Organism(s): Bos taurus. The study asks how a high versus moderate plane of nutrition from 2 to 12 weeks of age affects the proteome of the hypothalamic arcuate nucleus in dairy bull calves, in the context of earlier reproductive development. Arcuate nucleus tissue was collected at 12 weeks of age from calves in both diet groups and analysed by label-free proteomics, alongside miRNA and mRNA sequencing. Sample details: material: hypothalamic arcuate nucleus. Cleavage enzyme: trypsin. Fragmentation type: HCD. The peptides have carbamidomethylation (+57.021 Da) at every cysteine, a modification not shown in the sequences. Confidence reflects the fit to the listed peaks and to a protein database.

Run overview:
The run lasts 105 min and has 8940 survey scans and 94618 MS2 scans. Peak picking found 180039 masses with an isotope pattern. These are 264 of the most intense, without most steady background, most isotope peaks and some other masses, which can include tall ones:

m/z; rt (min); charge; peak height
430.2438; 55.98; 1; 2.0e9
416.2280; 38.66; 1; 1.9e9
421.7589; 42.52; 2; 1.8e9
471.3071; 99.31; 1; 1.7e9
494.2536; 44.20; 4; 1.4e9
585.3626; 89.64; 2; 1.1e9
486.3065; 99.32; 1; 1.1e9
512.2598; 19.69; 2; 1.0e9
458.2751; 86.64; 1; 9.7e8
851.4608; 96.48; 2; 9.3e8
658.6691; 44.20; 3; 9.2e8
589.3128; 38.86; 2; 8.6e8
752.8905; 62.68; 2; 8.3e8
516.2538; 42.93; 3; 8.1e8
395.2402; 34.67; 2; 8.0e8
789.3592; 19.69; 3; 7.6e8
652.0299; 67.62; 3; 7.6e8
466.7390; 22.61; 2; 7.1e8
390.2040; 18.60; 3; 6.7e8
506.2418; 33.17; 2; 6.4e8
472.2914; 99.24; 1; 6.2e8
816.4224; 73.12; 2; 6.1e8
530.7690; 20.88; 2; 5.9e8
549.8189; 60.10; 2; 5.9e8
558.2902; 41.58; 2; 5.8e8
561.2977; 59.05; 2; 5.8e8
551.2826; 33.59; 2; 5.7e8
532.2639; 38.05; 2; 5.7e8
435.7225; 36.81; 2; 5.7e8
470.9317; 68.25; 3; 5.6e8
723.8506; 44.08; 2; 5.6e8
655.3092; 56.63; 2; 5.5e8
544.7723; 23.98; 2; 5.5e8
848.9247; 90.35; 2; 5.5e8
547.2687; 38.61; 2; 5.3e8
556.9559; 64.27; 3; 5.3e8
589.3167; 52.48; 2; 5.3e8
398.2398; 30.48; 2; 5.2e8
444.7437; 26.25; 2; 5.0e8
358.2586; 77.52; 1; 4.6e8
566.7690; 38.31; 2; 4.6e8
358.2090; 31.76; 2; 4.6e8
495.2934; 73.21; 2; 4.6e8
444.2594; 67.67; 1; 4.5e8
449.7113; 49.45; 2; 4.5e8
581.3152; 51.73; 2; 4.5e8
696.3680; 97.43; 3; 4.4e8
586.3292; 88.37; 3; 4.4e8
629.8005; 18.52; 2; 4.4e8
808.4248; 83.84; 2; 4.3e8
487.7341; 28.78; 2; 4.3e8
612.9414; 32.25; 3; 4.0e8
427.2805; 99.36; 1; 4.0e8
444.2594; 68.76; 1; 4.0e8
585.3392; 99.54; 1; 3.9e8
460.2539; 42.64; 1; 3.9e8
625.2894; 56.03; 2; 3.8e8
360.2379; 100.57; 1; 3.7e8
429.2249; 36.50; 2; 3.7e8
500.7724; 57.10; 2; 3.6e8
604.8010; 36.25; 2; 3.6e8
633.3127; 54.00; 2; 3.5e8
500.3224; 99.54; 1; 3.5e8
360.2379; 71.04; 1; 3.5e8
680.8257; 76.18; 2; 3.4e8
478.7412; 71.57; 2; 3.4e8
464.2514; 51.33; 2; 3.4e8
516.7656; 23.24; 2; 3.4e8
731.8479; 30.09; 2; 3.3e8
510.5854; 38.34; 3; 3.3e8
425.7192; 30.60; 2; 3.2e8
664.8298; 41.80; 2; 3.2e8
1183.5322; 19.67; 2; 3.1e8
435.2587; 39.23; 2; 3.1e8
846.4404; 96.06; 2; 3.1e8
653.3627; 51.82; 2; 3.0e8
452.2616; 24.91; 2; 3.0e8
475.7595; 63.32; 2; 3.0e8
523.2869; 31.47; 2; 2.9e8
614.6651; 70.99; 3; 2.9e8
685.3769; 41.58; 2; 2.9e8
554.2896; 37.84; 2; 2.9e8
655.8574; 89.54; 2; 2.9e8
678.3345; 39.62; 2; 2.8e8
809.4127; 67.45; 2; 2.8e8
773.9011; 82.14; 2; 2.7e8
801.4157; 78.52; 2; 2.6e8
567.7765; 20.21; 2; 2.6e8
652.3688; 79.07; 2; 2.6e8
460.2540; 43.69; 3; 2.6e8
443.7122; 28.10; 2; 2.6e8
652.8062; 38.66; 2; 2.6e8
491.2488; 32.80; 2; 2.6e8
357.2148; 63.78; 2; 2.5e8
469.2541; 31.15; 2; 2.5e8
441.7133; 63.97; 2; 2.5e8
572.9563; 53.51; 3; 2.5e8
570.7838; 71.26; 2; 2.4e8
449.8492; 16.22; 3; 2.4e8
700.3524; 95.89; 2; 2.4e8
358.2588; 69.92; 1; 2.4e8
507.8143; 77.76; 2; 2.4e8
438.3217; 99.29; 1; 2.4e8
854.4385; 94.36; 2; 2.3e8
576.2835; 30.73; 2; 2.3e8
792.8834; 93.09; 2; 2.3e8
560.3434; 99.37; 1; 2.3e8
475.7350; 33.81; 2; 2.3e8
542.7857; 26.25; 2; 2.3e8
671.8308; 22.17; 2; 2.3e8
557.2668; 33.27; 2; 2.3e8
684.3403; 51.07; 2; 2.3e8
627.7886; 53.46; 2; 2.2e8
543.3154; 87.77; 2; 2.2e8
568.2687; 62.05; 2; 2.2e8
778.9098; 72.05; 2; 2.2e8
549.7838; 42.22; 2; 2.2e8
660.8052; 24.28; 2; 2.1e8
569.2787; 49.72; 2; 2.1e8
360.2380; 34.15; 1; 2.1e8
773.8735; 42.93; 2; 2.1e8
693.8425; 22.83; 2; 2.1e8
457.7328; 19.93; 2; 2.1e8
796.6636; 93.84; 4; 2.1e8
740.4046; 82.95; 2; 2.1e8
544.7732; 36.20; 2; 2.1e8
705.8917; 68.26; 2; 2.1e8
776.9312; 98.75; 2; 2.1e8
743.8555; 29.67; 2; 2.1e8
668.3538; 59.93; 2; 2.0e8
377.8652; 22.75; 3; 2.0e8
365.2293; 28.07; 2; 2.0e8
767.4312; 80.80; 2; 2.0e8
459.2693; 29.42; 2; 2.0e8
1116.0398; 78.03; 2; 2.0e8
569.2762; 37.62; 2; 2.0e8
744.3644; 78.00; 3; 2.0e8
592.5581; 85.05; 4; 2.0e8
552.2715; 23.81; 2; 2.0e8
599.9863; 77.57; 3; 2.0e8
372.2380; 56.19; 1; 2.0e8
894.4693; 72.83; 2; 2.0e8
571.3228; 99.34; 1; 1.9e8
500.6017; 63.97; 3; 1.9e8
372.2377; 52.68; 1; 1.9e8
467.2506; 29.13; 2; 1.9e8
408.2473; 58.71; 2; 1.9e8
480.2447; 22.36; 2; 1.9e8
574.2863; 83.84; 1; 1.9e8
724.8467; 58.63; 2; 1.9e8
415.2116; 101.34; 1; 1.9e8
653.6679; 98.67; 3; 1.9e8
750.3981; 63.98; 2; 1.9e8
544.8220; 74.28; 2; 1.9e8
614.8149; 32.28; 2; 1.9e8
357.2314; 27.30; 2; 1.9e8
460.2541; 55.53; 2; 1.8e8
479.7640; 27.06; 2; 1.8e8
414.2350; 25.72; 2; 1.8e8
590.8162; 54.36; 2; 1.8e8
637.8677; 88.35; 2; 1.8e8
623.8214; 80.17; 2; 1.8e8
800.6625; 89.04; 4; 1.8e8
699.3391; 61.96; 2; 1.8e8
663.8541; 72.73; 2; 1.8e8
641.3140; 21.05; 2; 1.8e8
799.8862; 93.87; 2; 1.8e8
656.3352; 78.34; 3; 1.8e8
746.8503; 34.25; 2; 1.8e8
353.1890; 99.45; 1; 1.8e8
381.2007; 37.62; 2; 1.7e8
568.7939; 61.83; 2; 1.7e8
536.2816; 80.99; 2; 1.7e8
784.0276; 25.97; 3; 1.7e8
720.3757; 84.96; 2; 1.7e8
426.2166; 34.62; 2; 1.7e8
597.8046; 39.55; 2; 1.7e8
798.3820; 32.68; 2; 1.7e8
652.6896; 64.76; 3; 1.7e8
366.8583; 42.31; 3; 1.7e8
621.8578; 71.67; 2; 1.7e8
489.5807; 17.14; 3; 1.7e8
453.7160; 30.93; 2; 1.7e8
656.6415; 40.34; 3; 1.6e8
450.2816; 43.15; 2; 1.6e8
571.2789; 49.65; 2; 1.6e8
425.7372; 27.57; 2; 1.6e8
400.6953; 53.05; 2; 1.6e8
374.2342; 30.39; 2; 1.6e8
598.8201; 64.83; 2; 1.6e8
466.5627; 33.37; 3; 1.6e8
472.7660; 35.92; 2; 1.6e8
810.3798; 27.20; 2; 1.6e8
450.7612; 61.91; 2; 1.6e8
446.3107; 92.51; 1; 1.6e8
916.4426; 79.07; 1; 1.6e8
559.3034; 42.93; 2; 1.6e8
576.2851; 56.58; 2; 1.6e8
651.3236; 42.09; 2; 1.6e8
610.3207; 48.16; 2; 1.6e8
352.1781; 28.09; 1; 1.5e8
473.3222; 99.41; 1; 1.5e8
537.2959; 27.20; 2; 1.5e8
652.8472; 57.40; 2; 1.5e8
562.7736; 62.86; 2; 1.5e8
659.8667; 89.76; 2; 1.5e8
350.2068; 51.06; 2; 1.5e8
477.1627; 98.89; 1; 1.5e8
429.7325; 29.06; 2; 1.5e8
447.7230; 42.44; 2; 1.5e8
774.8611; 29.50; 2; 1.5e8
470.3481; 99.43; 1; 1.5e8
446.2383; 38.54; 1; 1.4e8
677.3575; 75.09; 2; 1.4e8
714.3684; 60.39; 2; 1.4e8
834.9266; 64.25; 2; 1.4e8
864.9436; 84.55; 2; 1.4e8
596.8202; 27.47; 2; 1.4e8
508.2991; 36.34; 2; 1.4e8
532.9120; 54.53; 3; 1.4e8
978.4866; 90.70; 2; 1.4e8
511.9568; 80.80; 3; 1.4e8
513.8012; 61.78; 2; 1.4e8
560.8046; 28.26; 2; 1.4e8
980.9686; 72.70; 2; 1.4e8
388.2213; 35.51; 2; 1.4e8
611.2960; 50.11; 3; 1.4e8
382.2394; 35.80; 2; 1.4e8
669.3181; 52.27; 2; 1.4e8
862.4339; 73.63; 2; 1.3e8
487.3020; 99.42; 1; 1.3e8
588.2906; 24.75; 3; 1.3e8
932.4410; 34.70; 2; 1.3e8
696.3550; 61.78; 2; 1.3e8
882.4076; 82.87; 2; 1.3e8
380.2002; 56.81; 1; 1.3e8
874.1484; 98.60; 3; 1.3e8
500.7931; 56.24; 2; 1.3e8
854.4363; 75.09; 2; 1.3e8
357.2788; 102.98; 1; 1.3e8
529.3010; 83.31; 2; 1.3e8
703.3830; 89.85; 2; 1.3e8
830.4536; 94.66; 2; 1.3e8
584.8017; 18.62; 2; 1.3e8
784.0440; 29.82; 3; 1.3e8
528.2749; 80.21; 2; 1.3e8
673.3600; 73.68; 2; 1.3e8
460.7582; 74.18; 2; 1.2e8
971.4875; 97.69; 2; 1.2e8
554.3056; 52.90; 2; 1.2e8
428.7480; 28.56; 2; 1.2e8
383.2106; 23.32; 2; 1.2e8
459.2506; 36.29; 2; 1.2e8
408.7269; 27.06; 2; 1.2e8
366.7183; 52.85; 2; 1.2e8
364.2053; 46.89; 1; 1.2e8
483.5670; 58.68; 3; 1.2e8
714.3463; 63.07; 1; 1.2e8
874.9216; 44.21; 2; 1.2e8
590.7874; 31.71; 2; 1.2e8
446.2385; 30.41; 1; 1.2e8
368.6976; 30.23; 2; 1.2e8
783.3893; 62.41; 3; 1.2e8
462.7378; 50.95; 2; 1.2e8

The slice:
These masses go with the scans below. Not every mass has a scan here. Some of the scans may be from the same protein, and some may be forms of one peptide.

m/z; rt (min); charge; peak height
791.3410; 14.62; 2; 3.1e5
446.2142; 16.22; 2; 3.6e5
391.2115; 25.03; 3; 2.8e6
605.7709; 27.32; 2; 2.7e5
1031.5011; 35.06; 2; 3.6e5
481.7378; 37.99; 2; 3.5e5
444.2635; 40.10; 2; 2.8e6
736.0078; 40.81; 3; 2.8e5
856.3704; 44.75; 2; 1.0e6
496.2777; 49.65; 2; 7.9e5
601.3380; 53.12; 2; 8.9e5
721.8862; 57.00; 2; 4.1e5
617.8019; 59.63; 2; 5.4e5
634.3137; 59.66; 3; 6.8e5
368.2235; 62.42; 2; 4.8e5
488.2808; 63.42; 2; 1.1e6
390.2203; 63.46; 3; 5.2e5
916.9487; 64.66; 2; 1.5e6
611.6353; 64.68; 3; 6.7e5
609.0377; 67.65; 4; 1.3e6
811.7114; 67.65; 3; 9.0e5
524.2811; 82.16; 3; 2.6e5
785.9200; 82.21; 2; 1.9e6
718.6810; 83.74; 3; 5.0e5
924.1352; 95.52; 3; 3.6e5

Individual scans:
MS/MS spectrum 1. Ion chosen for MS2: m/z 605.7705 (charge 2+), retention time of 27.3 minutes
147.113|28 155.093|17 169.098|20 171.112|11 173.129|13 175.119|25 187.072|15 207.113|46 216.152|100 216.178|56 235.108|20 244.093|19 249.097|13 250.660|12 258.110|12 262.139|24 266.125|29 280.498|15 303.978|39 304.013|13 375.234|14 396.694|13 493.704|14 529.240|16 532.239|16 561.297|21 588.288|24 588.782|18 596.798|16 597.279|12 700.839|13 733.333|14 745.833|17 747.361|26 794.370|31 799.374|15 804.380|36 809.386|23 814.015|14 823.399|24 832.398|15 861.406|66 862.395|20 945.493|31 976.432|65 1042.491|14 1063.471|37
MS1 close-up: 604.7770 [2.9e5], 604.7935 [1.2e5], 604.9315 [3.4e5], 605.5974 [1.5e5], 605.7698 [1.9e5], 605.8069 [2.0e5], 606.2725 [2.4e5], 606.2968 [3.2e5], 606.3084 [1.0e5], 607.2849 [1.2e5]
Peptide: FSDGGGEGESIR (near certain)
Peaks accounted for: 175.119: y1+ | 207.113: a2+ | 235.108: b2+ | 244.093: int GGE | 375.234: y3+ | 532.239: y11++ | 561.297: y5+ | 747.361: y7+ | 804.380: y8+ | 861.406: y9+ | 976.432: y10+ | 1063.471: y11+

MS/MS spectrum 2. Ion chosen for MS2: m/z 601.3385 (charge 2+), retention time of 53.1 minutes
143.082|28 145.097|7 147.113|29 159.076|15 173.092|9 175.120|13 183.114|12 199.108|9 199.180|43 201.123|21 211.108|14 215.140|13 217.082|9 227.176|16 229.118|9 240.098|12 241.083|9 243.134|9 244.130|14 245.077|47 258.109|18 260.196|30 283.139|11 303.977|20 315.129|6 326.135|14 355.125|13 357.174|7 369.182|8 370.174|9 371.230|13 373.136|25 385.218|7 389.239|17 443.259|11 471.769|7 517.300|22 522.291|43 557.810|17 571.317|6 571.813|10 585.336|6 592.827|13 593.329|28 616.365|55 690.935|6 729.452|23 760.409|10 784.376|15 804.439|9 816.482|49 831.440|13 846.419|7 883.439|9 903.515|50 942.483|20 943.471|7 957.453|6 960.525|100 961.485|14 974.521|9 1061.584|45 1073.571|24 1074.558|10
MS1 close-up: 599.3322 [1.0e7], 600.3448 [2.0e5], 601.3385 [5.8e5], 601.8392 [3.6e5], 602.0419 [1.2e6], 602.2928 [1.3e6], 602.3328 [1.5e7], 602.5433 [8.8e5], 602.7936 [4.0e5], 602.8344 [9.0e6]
Peptide: KLEAELEELK (near certain)
Peaks accounted for: 147.113: y1+ | 260.196: y2+ | 371.230: b3+ | 389.239: y3+ | 571.317: b5+ | 592.827: prec-NH3++ | 760.409: y6+ | 831.440: y7+ | 942.483: b8+ | 943.471: y8-NH3+ | 1073.571: y9+
Another precursor seems to contribute: AATGSSIVQELK, 2+, precursor 602.33. Ions: 143.082: b2+ | 244.130: b3+ | 517.300: y4+ | 616.365: y5+ | 729.452: y6+ | 816.482: y7+ | 903.515: y8+ | 1061.584: y10+

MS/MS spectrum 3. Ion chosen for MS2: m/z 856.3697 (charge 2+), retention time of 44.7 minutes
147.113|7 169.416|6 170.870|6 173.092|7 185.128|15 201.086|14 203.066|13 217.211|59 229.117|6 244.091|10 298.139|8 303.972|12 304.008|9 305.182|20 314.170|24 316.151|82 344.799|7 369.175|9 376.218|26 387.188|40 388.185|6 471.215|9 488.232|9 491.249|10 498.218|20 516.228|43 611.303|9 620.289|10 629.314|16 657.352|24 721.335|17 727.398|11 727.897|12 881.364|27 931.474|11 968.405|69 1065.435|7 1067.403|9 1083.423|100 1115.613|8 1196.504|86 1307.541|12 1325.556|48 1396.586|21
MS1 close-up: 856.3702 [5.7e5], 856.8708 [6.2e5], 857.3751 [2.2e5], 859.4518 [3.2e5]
Peptide: SDLAELDSCTEDAGTK (near certain)
Peaks accounted for: 147.113: y1+ | 173.092: int AE-CO | 185.128: int LA | 201.086: int AE | 203.066: b2+ | 229.117: int DL | 244.091: int DAG | 298.139: b3-H2O+ | 305.182: y3+ | 314.170: int LAE | 316.151: b3+ | 369.175: b4-H2O+ | 376.218: y4+ | 387.188: b4+ | 488.232: a5+ | 491.249: y5+ | 498.218: b5-H2O+ | 516.228: b5+ | 611.303: b6-H2O+ | 620.289: y6+ | 629.314: b6+ | 721.335: y7+ | 881.364: y8+ | 968.405: y9+ | 1083.423: y10+ | 1196.504: y11+ | 1307.541: y12-H2O+ | 1325.556: y12+ | 1396.586: y13+

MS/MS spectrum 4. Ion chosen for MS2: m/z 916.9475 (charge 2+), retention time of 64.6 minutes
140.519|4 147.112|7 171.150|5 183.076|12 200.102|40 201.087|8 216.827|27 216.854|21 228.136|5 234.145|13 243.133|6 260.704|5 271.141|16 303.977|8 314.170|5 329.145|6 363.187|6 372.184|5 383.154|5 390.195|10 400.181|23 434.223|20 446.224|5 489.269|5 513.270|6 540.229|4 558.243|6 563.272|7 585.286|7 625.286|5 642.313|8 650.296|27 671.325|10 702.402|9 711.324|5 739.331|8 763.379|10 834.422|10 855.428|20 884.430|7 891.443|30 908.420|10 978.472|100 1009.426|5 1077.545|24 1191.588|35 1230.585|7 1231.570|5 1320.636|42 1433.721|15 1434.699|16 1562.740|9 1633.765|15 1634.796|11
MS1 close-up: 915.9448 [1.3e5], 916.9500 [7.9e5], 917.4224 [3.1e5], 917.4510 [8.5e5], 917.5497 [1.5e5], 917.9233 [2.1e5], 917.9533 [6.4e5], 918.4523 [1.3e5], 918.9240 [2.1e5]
Peptide: AQAELENVSGALSEAESK (near certain)
Peaks accounted for: 147.112: y1+ | 183.076: b2-NH3+ | 200.102: b2+ | 201.087: int AE | 234.145: y2+ | 243.133: int EL | 271.141: b3+ | 314.170: int AEL | 329.145: int QAE | 363.187: y3+ | 383.154: b4-NH3+ | 400.181: b4+ | 434.223: y4+ | 446.224: y9++ | 513.270: b5+ | 563.272: y5+ | 625.286: b6-NH3+ | 642.313: b6+ | 650.296: y6+ | 739.331: b7-NH3+ | 763.379: y7+ | 834.422: y8+ | 855.428: b8+ | 891.443: y9+ | 908.420: prec-NH3++ | 978.472: y10+ | 1077.545: y11+ | 1191.588: y12+ | 1320.636: y13+ | 1433.721: y14+ | 1562.740: y15+ | 1633.765: y16+

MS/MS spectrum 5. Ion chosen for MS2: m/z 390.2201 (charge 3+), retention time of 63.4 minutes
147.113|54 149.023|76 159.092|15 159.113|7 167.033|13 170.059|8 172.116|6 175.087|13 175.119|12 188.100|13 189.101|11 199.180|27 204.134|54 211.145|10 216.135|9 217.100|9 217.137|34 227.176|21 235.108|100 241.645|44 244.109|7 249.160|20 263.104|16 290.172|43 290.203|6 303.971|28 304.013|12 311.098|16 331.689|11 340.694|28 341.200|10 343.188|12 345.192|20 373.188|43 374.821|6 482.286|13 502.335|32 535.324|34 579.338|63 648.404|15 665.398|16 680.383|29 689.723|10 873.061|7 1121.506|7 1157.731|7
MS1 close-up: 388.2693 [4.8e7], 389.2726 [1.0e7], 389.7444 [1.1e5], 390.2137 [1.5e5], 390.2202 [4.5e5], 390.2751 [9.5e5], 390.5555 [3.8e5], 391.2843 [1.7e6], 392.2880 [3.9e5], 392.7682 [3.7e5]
Peptide: DFLITPHVAR (near certain)
Peaks accounted for: 175.119: y1+ | 235.108: a2+ | 241.645: y4++ | 263.104: b2+ | 290.172: y5++ | 331.689: y6-H2O++ | 340.694: y6++ | 482.286: y4+ | 579.338: y5+ | 680.383: y6+

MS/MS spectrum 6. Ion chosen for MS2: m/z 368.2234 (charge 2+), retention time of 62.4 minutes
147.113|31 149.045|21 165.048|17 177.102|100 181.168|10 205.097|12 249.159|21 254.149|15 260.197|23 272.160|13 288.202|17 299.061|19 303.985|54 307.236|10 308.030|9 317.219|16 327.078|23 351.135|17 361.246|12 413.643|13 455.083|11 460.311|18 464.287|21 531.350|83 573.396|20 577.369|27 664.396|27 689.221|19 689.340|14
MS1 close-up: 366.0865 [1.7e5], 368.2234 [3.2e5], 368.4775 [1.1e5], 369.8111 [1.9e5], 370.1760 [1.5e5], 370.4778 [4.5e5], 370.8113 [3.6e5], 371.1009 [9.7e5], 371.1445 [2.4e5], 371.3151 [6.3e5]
Peptide: ASLFGIK (very likely)
Peaks accounted for: 147.113: y1+ | 254.149: b3-H2O+ | 260.197: y2+ | 272.160: b3+ | 317.219: y3+ | 464.287: y4+ | 577.369: y5+ | 664.396: y6+

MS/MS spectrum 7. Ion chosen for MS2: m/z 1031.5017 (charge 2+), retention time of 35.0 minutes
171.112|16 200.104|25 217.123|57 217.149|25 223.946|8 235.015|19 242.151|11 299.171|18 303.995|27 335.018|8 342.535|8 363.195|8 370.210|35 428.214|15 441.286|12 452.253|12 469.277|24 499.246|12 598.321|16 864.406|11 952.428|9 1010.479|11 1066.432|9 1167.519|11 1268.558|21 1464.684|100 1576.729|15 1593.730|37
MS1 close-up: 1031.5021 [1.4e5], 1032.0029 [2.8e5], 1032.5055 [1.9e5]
Peptide: AVAQVEPVTTSDSQTTDGAGK (very likely)
Peaks accounted for: 171.112: b2+ | 200.104: int AQ | 242.151: b3+ | 299.171: int VAQ | 370.210: b4+ | 428.214: int AQVE | 441.286: a5+ | 452.253: b5-NH3+ | 469.277: b5+ | 598.321: b6+ | 864.406: y9+ | 1167.519: y12+ | 1268.558: y13+ | 1464.684: y15+ | 1593.730: y16+

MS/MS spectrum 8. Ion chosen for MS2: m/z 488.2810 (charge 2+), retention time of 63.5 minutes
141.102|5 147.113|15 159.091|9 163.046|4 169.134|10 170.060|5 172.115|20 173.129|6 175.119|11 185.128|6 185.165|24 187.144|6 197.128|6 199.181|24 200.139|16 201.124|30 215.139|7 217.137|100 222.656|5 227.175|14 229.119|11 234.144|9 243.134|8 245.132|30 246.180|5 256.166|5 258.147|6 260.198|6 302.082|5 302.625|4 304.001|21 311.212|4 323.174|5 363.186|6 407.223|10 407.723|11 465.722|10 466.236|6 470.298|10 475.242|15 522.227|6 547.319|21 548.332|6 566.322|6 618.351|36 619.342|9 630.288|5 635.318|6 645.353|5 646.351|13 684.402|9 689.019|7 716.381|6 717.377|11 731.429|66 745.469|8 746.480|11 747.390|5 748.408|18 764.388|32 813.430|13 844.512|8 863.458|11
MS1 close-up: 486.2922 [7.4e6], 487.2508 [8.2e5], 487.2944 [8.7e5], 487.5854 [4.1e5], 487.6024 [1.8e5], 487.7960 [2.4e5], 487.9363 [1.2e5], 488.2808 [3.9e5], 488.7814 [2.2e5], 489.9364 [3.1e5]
Peptide: MIIAALESK (near certain)
Peaks accounted for: 147.113: y1+ | 217.137: a2+ | 234.144: y2+ | 245.132: b2+ | 256.166: int IAA | 363.186: y3+ | 618.351: y6+ | 731.429: y7+ | 844.512: y8+

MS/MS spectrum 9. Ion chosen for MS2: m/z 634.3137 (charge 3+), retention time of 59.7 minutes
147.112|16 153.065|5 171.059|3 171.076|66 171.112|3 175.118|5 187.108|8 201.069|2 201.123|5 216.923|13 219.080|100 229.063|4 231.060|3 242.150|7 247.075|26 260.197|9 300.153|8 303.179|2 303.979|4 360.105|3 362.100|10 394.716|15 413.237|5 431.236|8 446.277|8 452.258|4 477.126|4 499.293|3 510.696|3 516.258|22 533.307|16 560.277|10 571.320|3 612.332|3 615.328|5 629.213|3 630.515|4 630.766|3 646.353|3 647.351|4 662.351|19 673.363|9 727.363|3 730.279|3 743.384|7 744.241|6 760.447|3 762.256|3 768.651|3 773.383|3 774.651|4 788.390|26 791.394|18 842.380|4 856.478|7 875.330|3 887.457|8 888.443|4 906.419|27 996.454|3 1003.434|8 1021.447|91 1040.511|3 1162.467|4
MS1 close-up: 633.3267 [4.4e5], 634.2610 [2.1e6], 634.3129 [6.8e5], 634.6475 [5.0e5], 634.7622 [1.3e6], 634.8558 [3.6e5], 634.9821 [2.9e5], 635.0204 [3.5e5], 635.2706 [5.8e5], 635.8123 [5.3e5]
Peptide: LQQELDDATVDLEQQR (very likely)
Peaks accounted for: 175.118: y1+ | 242.150: b2+ | 303.179: y2+ | 431.236: y3+ | 560.277: y4+ | 612.332: b5+ | 673.363: y5+ | 727.363: b6+ | 788.390: y6+ | 842.380: b7+ | 887.457: y7+ | 996.454: b9-H2O+
Another precursor seems to contribute: DMDDEESWIK, 2+, precursor 634.26. Ions: 147.112: y1+ | 247.075: b2+ | 260.197: y2+ | 362.100: b3+ | 446.277: y3+ | 477.126: b4+ | 533.307: y4+ | 662.351: y5+ | 791.394: y6+ | 906.419: y7+ | 1021.447: y8+

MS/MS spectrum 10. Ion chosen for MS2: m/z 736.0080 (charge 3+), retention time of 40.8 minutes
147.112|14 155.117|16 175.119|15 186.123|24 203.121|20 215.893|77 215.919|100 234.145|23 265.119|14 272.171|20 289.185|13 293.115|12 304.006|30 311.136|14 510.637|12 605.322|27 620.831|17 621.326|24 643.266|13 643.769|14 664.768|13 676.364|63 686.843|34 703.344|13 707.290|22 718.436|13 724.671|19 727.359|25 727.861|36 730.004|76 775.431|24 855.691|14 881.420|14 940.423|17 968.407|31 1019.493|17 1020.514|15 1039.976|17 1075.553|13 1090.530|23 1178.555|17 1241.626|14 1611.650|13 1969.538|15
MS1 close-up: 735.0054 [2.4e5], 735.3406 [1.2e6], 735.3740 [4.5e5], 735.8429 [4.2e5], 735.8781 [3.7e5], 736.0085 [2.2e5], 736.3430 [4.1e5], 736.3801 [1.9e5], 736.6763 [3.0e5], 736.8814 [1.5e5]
Peptide: QAQQERDEMADEVANGSLSK (very likely)
Peaks accounted for: 147.112: y1+ | 234.145: y2+ | 311.136: b3-NH3+ | 605.322: y6+ | 643.266: b11-NH3++ | 643.769: b11-NH3++ isotope | 676.364: y7+ | 707.290: b12-H2O++ | 730.004: prec-H2O+++ | 775.431: y8+ | 968.407: b8-NH3+ | 1019.493: y10+ | 1090.530: y11+

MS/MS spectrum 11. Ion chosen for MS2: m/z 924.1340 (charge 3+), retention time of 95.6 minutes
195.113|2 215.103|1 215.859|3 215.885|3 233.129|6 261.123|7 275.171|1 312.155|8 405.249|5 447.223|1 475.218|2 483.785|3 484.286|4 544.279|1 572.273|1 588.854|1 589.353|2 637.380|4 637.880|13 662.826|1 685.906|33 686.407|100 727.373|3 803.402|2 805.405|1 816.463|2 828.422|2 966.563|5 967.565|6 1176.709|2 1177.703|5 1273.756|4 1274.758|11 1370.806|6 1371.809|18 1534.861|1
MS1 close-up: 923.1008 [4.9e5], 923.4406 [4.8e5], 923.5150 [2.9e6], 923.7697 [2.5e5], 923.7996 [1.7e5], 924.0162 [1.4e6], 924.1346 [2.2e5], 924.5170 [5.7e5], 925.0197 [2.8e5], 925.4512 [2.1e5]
Peptide: KPEDLPSDDDVLIVYELTPTPEQR isolated at M+1 (toss-up)
Peaks accounted for: 662.826: b12++ | 727.373: y6+ | 828.422: y7+

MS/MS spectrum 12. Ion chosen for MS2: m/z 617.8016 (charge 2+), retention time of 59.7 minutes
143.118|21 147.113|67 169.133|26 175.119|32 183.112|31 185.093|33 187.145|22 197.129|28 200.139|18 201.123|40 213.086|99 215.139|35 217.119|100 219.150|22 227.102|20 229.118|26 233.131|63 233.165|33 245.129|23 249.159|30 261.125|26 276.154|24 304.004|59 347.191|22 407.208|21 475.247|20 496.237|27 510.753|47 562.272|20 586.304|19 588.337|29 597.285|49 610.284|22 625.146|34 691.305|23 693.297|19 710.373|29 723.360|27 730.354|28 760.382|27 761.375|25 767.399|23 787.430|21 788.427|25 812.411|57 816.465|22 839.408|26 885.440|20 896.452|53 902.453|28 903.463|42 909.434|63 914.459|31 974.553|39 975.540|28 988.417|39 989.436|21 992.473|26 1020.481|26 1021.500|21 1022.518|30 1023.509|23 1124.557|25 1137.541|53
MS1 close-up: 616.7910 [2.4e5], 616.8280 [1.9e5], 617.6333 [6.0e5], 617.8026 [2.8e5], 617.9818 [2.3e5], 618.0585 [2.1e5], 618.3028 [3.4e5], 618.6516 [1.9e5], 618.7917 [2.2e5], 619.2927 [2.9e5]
Peptide: PDLGEINSFDK (near certain)
Peaks accounted for: 147.113: y1+ | 185.093: a2+ | 213.086: b2+ | 496.237: y4+ | 610.284: y5+ | 723.360: y6+ | 909.434: y8+ | 1022.518: y9+ | 1137.541: y10+

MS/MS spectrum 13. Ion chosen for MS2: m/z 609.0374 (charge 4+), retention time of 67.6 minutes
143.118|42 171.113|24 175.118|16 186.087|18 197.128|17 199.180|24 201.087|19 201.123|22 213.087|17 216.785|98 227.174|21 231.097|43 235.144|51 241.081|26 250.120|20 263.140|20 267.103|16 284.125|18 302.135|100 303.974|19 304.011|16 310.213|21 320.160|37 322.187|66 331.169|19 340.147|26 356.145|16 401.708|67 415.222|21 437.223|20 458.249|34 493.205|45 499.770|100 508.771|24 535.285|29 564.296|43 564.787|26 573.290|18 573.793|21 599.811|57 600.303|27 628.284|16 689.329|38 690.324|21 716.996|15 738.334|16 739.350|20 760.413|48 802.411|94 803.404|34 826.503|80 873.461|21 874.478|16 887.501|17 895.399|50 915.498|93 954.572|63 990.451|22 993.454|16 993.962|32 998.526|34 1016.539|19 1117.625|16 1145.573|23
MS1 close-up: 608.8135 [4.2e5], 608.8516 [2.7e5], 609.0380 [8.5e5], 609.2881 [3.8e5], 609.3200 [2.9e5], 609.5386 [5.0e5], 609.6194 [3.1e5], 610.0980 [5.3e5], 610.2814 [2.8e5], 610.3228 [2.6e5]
Peptide: VANYCSTHLLEHITNNEDFR (very likely)
Peaks accounted for: 143.118: a2+ | 171.113: b2+ | 175.118: y1+ | 322.187: y2+ | 437.223: y3+ | 716.996: y17+++ | 895.399: y7+ | 990.451: y8-H2O+ | 993.454: y16++ | 993.962: y16++ isotope

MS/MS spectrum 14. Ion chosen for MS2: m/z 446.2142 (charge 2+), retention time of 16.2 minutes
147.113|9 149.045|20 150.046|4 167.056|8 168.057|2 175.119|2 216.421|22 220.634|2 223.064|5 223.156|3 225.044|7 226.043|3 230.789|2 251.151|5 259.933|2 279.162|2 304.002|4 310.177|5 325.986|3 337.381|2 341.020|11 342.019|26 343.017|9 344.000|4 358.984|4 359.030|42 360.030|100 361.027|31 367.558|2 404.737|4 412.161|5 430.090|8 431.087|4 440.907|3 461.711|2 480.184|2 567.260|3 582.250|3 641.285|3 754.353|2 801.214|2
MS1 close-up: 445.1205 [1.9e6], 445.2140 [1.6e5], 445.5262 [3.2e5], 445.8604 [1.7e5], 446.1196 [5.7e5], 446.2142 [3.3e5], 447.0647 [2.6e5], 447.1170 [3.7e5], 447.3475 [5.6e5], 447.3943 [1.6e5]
Peptide: HLDSEYK (very likely)
Peaks accounted for: 147.113: y1+ | 223.156: a2+ | 251.151: b2+ | 310.177: y2+ | 582.250: b5+ | 641.285: y5+ | 754.353: y6+

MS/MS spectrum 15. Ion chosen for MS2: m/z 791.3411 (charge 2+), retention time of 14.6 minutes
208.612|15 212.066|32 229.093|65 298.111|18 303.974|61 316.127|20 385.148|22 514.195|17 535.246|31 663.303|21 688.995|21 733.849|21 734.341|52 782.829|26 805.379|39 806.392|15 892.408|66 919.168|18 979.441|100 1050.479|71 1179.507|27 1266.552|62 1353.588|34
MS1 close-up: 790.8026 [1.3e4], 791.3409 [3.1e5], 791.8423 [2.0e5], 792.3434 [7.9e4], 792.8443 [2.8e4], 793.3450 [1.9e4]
Peptide: NNSSEASSAAQSGSER (near certain)
Peaks accounted for: 212.066: b2-NH3+ | 229.093: b2+ | 298.111: b3-H2O+ | 316.127: b3+ | 385.148: b4-H2O+ | 535.246: y5+ | 663.303: y6+ | 734.341: y7+ | 782.829: prec-NH3++ | 805.379: y8+ | 892.408: y9+ | 979.441: y10+ | 1050.479: y11+ | 1266.552: y13+ | 1353.588: y14+

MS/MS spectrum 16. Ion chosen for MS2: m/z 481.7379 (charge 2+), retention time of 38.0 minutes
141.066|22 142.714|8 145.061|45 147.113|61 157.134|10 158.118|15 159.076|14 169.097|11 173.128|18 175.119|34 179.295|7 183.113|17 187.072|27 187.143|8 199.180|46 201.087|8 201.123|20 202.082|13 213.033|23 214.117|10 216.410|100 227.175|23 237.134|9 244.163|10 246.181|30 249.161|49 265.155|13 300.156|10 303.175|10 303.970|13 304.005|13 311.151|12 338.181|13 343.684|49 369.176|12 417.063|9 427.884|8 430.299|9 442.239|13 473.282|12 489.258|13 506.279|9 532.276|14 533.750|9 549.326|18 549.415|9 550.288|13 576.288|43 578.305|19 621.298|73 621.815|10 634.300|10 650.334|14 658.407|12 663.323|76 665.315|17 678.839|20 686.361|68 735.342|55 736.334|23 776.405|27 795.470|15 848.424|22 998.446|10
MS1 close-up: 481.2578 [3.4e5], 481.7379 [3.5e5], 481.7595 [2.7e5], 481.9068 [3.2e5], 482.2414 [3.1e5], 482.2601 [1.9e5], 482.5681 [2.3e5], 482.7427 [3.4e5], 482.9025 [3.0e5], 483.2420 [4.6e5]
Peptide: ADLSSWQR (near certain)
Peaks accounted for: 159.076: a2+ | 175.119: y1+ | 187.072: b2+ | 300.156: b3+ | 303.175: y2+ | 369.176: b4-H2O+ | 489.258: y3+ | 576.288: y4+ | 663.323: y5+ | 776.405: y6+

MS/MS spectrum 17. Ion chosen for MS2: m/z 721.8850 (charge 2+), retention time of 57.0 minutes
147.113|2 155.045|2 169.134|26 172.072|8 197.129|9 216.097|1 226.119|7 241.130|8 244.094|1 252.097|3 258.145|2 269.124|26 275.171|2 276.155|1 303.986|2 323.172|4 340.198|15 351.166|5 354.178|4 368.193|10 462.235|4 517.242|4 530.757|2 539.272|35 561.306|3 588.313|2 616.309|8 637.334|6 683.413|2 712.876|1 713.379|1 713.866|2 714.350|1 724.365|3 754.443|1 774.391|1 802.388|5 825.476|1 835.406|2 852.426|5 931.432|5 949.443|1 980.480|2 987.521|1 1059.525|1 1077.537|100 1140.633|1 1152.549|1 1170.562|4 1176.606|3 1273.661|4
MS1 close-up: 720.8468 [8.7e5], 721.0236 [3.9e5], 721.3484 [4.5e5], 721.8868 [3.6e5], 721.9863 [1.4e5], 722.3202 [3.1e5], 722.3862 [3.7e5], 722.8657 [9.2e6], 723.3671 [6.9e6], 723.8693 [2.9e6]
Peptide: QSSPAFAAPAPASLK (very likely)
Peaks accounted for: 147.113: y1+ | 216.097: b2+ | 683.413: y7+ | 712.876: prec-H2O++ | 713.379: prec-NH3++ | 754.443: y8+ | 825.476: y9+ | 1140.633: y12+
Another precursor seems to contribute: GNPVPQQYVWEK, 2+, precursor 722.87. Ions: 172.072: b2+ | 269.124: b3+ | 276.155: y2+ | 368.193: b4+ | 462.235: y3+ | 724.365: y5+ | 852.426: y6+ | 980.480: y7+ | 1077.537: y8+ | 1176.606: y9+ | 1273.661: y10+

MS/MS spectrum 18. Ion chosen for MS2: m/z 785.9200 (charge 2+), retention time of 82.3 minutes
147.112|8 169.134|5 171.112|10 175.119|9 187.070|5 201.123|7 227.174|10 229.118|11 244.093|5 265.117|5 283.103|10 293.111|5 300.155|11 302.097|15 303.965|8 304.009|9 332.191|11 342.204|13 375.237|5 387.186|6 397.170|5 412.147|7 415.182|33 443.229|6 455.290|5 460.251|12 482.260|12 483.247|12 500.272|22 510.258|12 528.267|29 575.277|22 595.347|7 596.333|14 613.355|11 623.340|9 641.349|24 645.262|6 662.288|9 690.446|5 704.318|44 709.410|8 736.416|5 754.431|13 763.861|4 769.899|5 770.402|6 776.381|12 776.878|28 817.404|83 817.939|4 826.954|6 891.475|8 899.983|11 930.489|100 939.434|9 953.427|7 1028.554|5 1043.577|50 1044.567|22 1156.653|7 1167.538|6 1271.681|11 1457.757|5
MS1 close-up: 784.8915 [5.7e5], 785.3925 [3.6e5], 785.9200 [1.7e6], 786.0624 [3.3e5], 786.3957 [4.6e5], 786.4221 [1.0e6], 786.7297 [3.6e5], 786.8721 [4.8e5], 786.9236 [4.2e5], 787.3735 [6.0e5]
Peptide: LGEDLLLLEDQNAK (near certain)
Peaks accounted for: 147.112: y1+ | 171.112: b2+ | 187.070: int GE | 201.123: y2-NH3+ | 227.174: int LL | 229.118: int DL | 244.093: int DQ | 300.155: b3+ | 302.097: int GED | 332.191: y3+ | 342.204: int DLL | 387.186: a4+ | 397.170: b4-H2O+ | 415.182: b4+ | 443.229: y4-NH3+ | 460.251: y4+ | 500.272: a5+ | 510.258: b5-H2O+ | 528.267: b5+ | 575.277: y5+ | 613.355: a6+ | 623.340: b6-H2O+ | 641.349: b6+ | 704.318: y6+ | 736.416: b7-H2O+ | 754.431: b7+ | 817.404: y7+ | 930.489: y8+ | 1043.577: y9+ | 1156.653: y10+ | 1271.681: y11+ | 1457.757: y13+

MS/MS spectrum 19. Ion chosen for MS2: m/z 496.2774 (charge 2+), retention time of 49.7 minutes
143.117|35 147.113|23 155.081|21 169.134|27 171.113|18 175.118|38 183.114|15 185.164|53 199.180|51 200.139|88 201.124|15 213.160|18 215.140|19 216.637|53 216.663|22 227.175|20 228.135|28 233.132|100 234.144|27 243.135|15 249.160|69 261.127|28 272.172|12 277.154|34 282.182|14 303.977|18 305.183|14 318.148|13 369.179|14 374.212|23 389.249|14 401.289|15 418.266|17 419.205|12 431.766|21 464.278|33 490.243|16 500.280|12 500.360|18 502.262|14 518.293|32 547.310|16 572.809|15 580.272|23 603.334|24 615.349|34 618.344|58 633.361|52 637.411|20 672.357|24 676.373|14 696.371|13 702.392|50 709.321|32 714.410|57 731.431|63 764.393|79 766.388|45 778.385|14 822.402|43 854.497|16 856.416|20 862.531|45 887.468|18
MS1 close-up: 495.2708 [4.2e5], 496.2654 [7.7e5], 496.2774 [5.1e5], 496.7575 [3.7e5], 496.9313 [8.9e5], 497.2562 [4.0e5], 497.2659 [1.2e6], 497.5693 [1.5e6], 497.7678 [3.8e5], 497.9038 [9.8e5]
Compared with scan 8, the neutral mass is about 15.99 Da heavier. Shared peaks include scan 8's y1+, y2+, y6+ and y7+. Moved by the same mass: scan 8's b2+ to 261.127.
Peptide: M(ox)IIAALESK (near certain)
Peaks accounted for: 147.113: y1+ | 233.132: a2+ | 234.144: y2+ | 261.127: b2+ | 374.212: b3+ | 464.278: prec-CH4SO++ | 547.310: y5+ | 618.344: y6+ | 714.410: y7-NH3+ | 731.431: y7+

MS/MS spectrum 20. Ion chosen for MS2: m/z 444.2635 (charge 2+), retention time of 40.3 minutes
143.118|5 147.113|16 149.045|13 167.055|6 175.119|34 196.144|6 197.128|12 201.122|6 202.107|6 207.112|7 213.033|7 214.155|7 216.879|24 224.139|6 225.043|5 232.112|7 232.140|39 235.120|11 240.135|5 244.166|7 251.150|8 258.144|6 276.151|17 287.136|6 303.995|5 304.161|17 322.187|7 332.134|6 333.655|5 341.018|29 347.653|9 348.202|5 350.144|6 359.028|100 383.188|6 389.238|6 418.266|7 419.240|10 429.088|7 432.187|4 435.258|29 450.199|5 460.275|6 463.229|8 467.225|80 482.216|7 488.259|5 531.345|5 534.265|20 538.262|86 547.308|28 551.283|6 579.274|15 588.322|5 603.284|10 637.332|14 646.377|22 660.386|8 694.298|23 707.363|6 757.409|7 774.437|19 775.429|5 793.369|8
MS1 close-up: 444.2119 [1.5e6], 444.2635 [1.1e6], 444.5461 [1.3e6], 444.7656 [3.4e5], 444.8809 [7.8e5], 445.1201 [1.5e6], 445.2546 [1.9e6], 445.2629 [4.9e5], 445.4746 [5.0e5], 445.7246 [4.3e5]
Peptide: QLVSALEK (near certain)
Peaks accounted for: 147.113: y1+ | 214.155: a2+ | 224.139: b2-H2O+ | 258.144: y2-H2O+ | 276.151: y2+ | 389.238: y3+ | 435.258: prec-H2O++ | 460.275: y4+ | 547.308: y5+ | 646.377: y6+
Another precursor seems to contribute: DPHLACVAYER, 3+, precursor 444.21. Ions: 175.119: y1+ | 304.161: y2+ | 350.144: b3+ | 463.229: b4+ | 467.225: y3+ | 534.265: b5+ | 538.262: y4+ | 637.332: y5+ | 694.298: b6+ | 793.369: b7+

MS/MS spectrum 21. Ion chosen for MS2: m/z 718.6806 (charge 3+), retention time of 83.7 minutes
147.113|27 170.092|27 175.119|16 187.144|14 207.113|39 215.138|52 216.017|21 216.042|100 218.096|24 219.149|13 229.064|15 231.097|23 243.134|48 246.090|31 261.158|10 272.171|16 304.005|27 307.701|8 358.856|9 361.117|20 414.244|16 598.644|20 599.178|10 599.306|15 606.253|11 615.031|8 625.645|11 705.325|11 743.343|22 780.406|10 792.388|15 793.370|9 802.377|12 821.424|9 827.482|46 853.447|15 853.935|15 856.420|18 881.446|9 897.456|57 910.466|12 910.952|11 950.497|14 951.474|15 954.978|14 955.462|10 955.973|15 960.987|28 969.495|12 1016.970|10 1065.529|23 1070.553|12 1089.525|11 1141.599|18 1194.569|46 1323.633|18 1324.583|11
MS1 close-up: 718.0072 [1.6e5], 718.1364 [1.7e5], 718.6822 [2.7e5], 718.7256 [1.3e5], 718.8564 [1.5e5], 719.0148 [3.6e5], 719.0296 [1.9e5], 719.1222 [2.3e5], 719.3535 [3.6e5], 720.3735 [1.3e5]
Peptide: NMDPLNDNVATLLHQSTDR (near certain)
Peaks accounted for: 175.119: y1+ | 218.096: a2+ | 229.064: b2-NH3+ | 246.090: b2+ | 361.117: b3+ | 598.644: y16+++ | 743.343: y6+ | 792.388: y14++ | 856.420: y7+ | 897.456: y16++ | 954.978: y17++ | 969.495: y8+ | 1070.553: y9+ | 1141.599: y10+

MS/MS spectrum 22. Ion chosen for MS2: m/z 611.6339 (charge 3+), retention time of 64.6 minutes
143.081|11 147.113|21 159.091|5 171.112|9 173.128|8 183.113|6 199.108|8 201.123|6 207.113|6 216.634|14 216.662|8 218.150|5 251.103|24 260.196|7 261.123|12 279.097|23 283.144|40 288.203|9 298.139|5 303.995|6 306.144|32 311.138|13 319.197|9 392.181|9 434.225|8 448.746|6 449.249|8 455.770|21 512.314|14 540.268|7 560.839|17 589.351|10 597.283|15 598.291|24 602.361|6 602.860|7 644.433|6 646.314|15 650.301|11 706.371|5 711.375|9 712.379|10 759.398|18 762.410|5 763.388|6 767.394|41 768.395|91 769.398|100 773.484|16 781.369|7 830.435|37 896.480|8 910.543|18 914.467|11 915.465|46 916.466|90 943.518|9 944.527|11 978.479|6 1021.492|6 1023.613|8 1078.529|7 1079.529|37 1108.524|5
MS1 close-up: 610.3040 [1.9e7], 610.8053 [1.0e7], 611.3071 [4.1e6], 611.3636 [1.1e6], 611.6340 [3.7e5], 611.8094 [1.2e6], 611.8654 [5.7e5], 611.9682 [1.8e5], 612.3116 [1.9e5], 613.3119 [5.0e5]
Same neutral mass as scan 4, in a different charge state and at about the same time. The peaks in common include scan 4's y1+, y4+, y6+, y7+ and y10+.
Peptide: AQAELENVSGALSEAESK (very likely)
Peaks accounted for: 147.113: y1+ | 434.225: y4+ | 650.301: y6+ | 763.388: y7+ | 978.479: y10+
Another precursor seems to contribute: AAYFGIYDTAK, 2+, precursor 610.30. Ions: 143.081: b2+ | 218.150: y2+ | 306.144: b3+ | 319.197: y3+ | 767.394: y7+ | 914.467: y8+

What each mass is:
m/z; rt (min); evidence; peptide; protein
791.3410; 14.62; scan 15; NNSSEASSAAQSGSER; RANBP2
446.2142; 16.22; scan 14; HLDSEYK; TMEM19
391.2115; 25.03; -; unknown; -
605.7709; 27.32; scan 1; FSDGGGEGESIR; CRACD
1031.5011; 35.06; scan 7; AVAQVEPVTTSDSQTTDGAGK; CRACD
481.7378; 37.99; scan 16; ADLSSWQR; SUN1
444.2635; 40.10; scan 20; QLVSALEK; MYH14
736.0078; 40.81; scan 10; QAQQERDEMADEVANGSLSK; MYH14
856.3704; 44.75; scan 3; SDLAELDSCTEDAGTK; PPM1B
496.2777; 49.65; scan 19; M(ox)IIAALESK; MYH14
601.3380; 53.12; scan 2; KLEAELEELK; MYH14
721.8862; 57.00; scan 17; QSSPAFAAPAPASLK; RANBP2
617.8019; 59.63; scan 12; PDLGEINSFDK; TMSB10
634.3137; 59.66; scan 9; LQQELDDATVDLEQQR; MYH14
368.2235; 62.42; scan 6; ASLFGIK; CRACD
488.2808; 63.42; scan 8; MIIAALESK; MYH14
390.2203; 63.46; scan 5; DFLITPHVAR; RANBP2
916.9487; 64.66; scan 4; AQAELENVSGALSEAESK; MYH14
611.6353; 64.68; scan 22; AQAELENVSGALSEAESK; MYH14
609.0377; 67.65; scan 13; VANYCSTHLLEHITNNEDFR; PPM1B
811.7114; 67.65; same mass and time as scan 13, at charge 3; VANYCSTHLLEHITNNEDFR; PPM1B
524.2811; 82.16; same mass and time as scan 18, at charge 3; LGEDLLLLEDQNAK; MYH14
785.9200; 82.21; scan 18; LGEDLLLLEDQNAK; MYH14
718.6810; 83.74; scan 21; NMDPLNDNVATLLHQSTDR; MYH14
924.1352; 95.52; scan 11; KPEDLPSDDDVLIVYELTPTPEQR isolated at M+1 (uncertain); RANBP2, if the peptide is right

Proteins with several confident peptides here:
- Scans 1, 6 and 7: 3 peptides of Capping protein inhibiting regulator of actin dynamics (CRACD, F1MW73). These scans cover residues 812-823, 887-907 and 919-925 of its 1308 residues.
- Scans 2, 4, 8, 9, 10, 18, 19, 20, 21 and 22: 8 peptides of Myosin heavy chain 14 (MYH14, A0AAA9S4Q7). These scans cover residues 709-727, 1095-1108, 1397-1414, 1537-1560, 1733-1742, 1817-1836 and 1926-1934 of its 2093 residues.
- Scans 3 and 13: 2 peptides of Protein phosphatase 1B (PPM1B, O62830). These scans cover residues 67-86 and 463-478 of its 484 residues.
- Scans 5, 15 and 17: 3 peptides of E3 SUMO-protein ligase RanBP2 (RANBP2, A0A3Q1LLS4). These scans cover residues 1586-1600, 2343-2352 and 2453-2468 of its 3117 residues. Scan 11 may belong here too.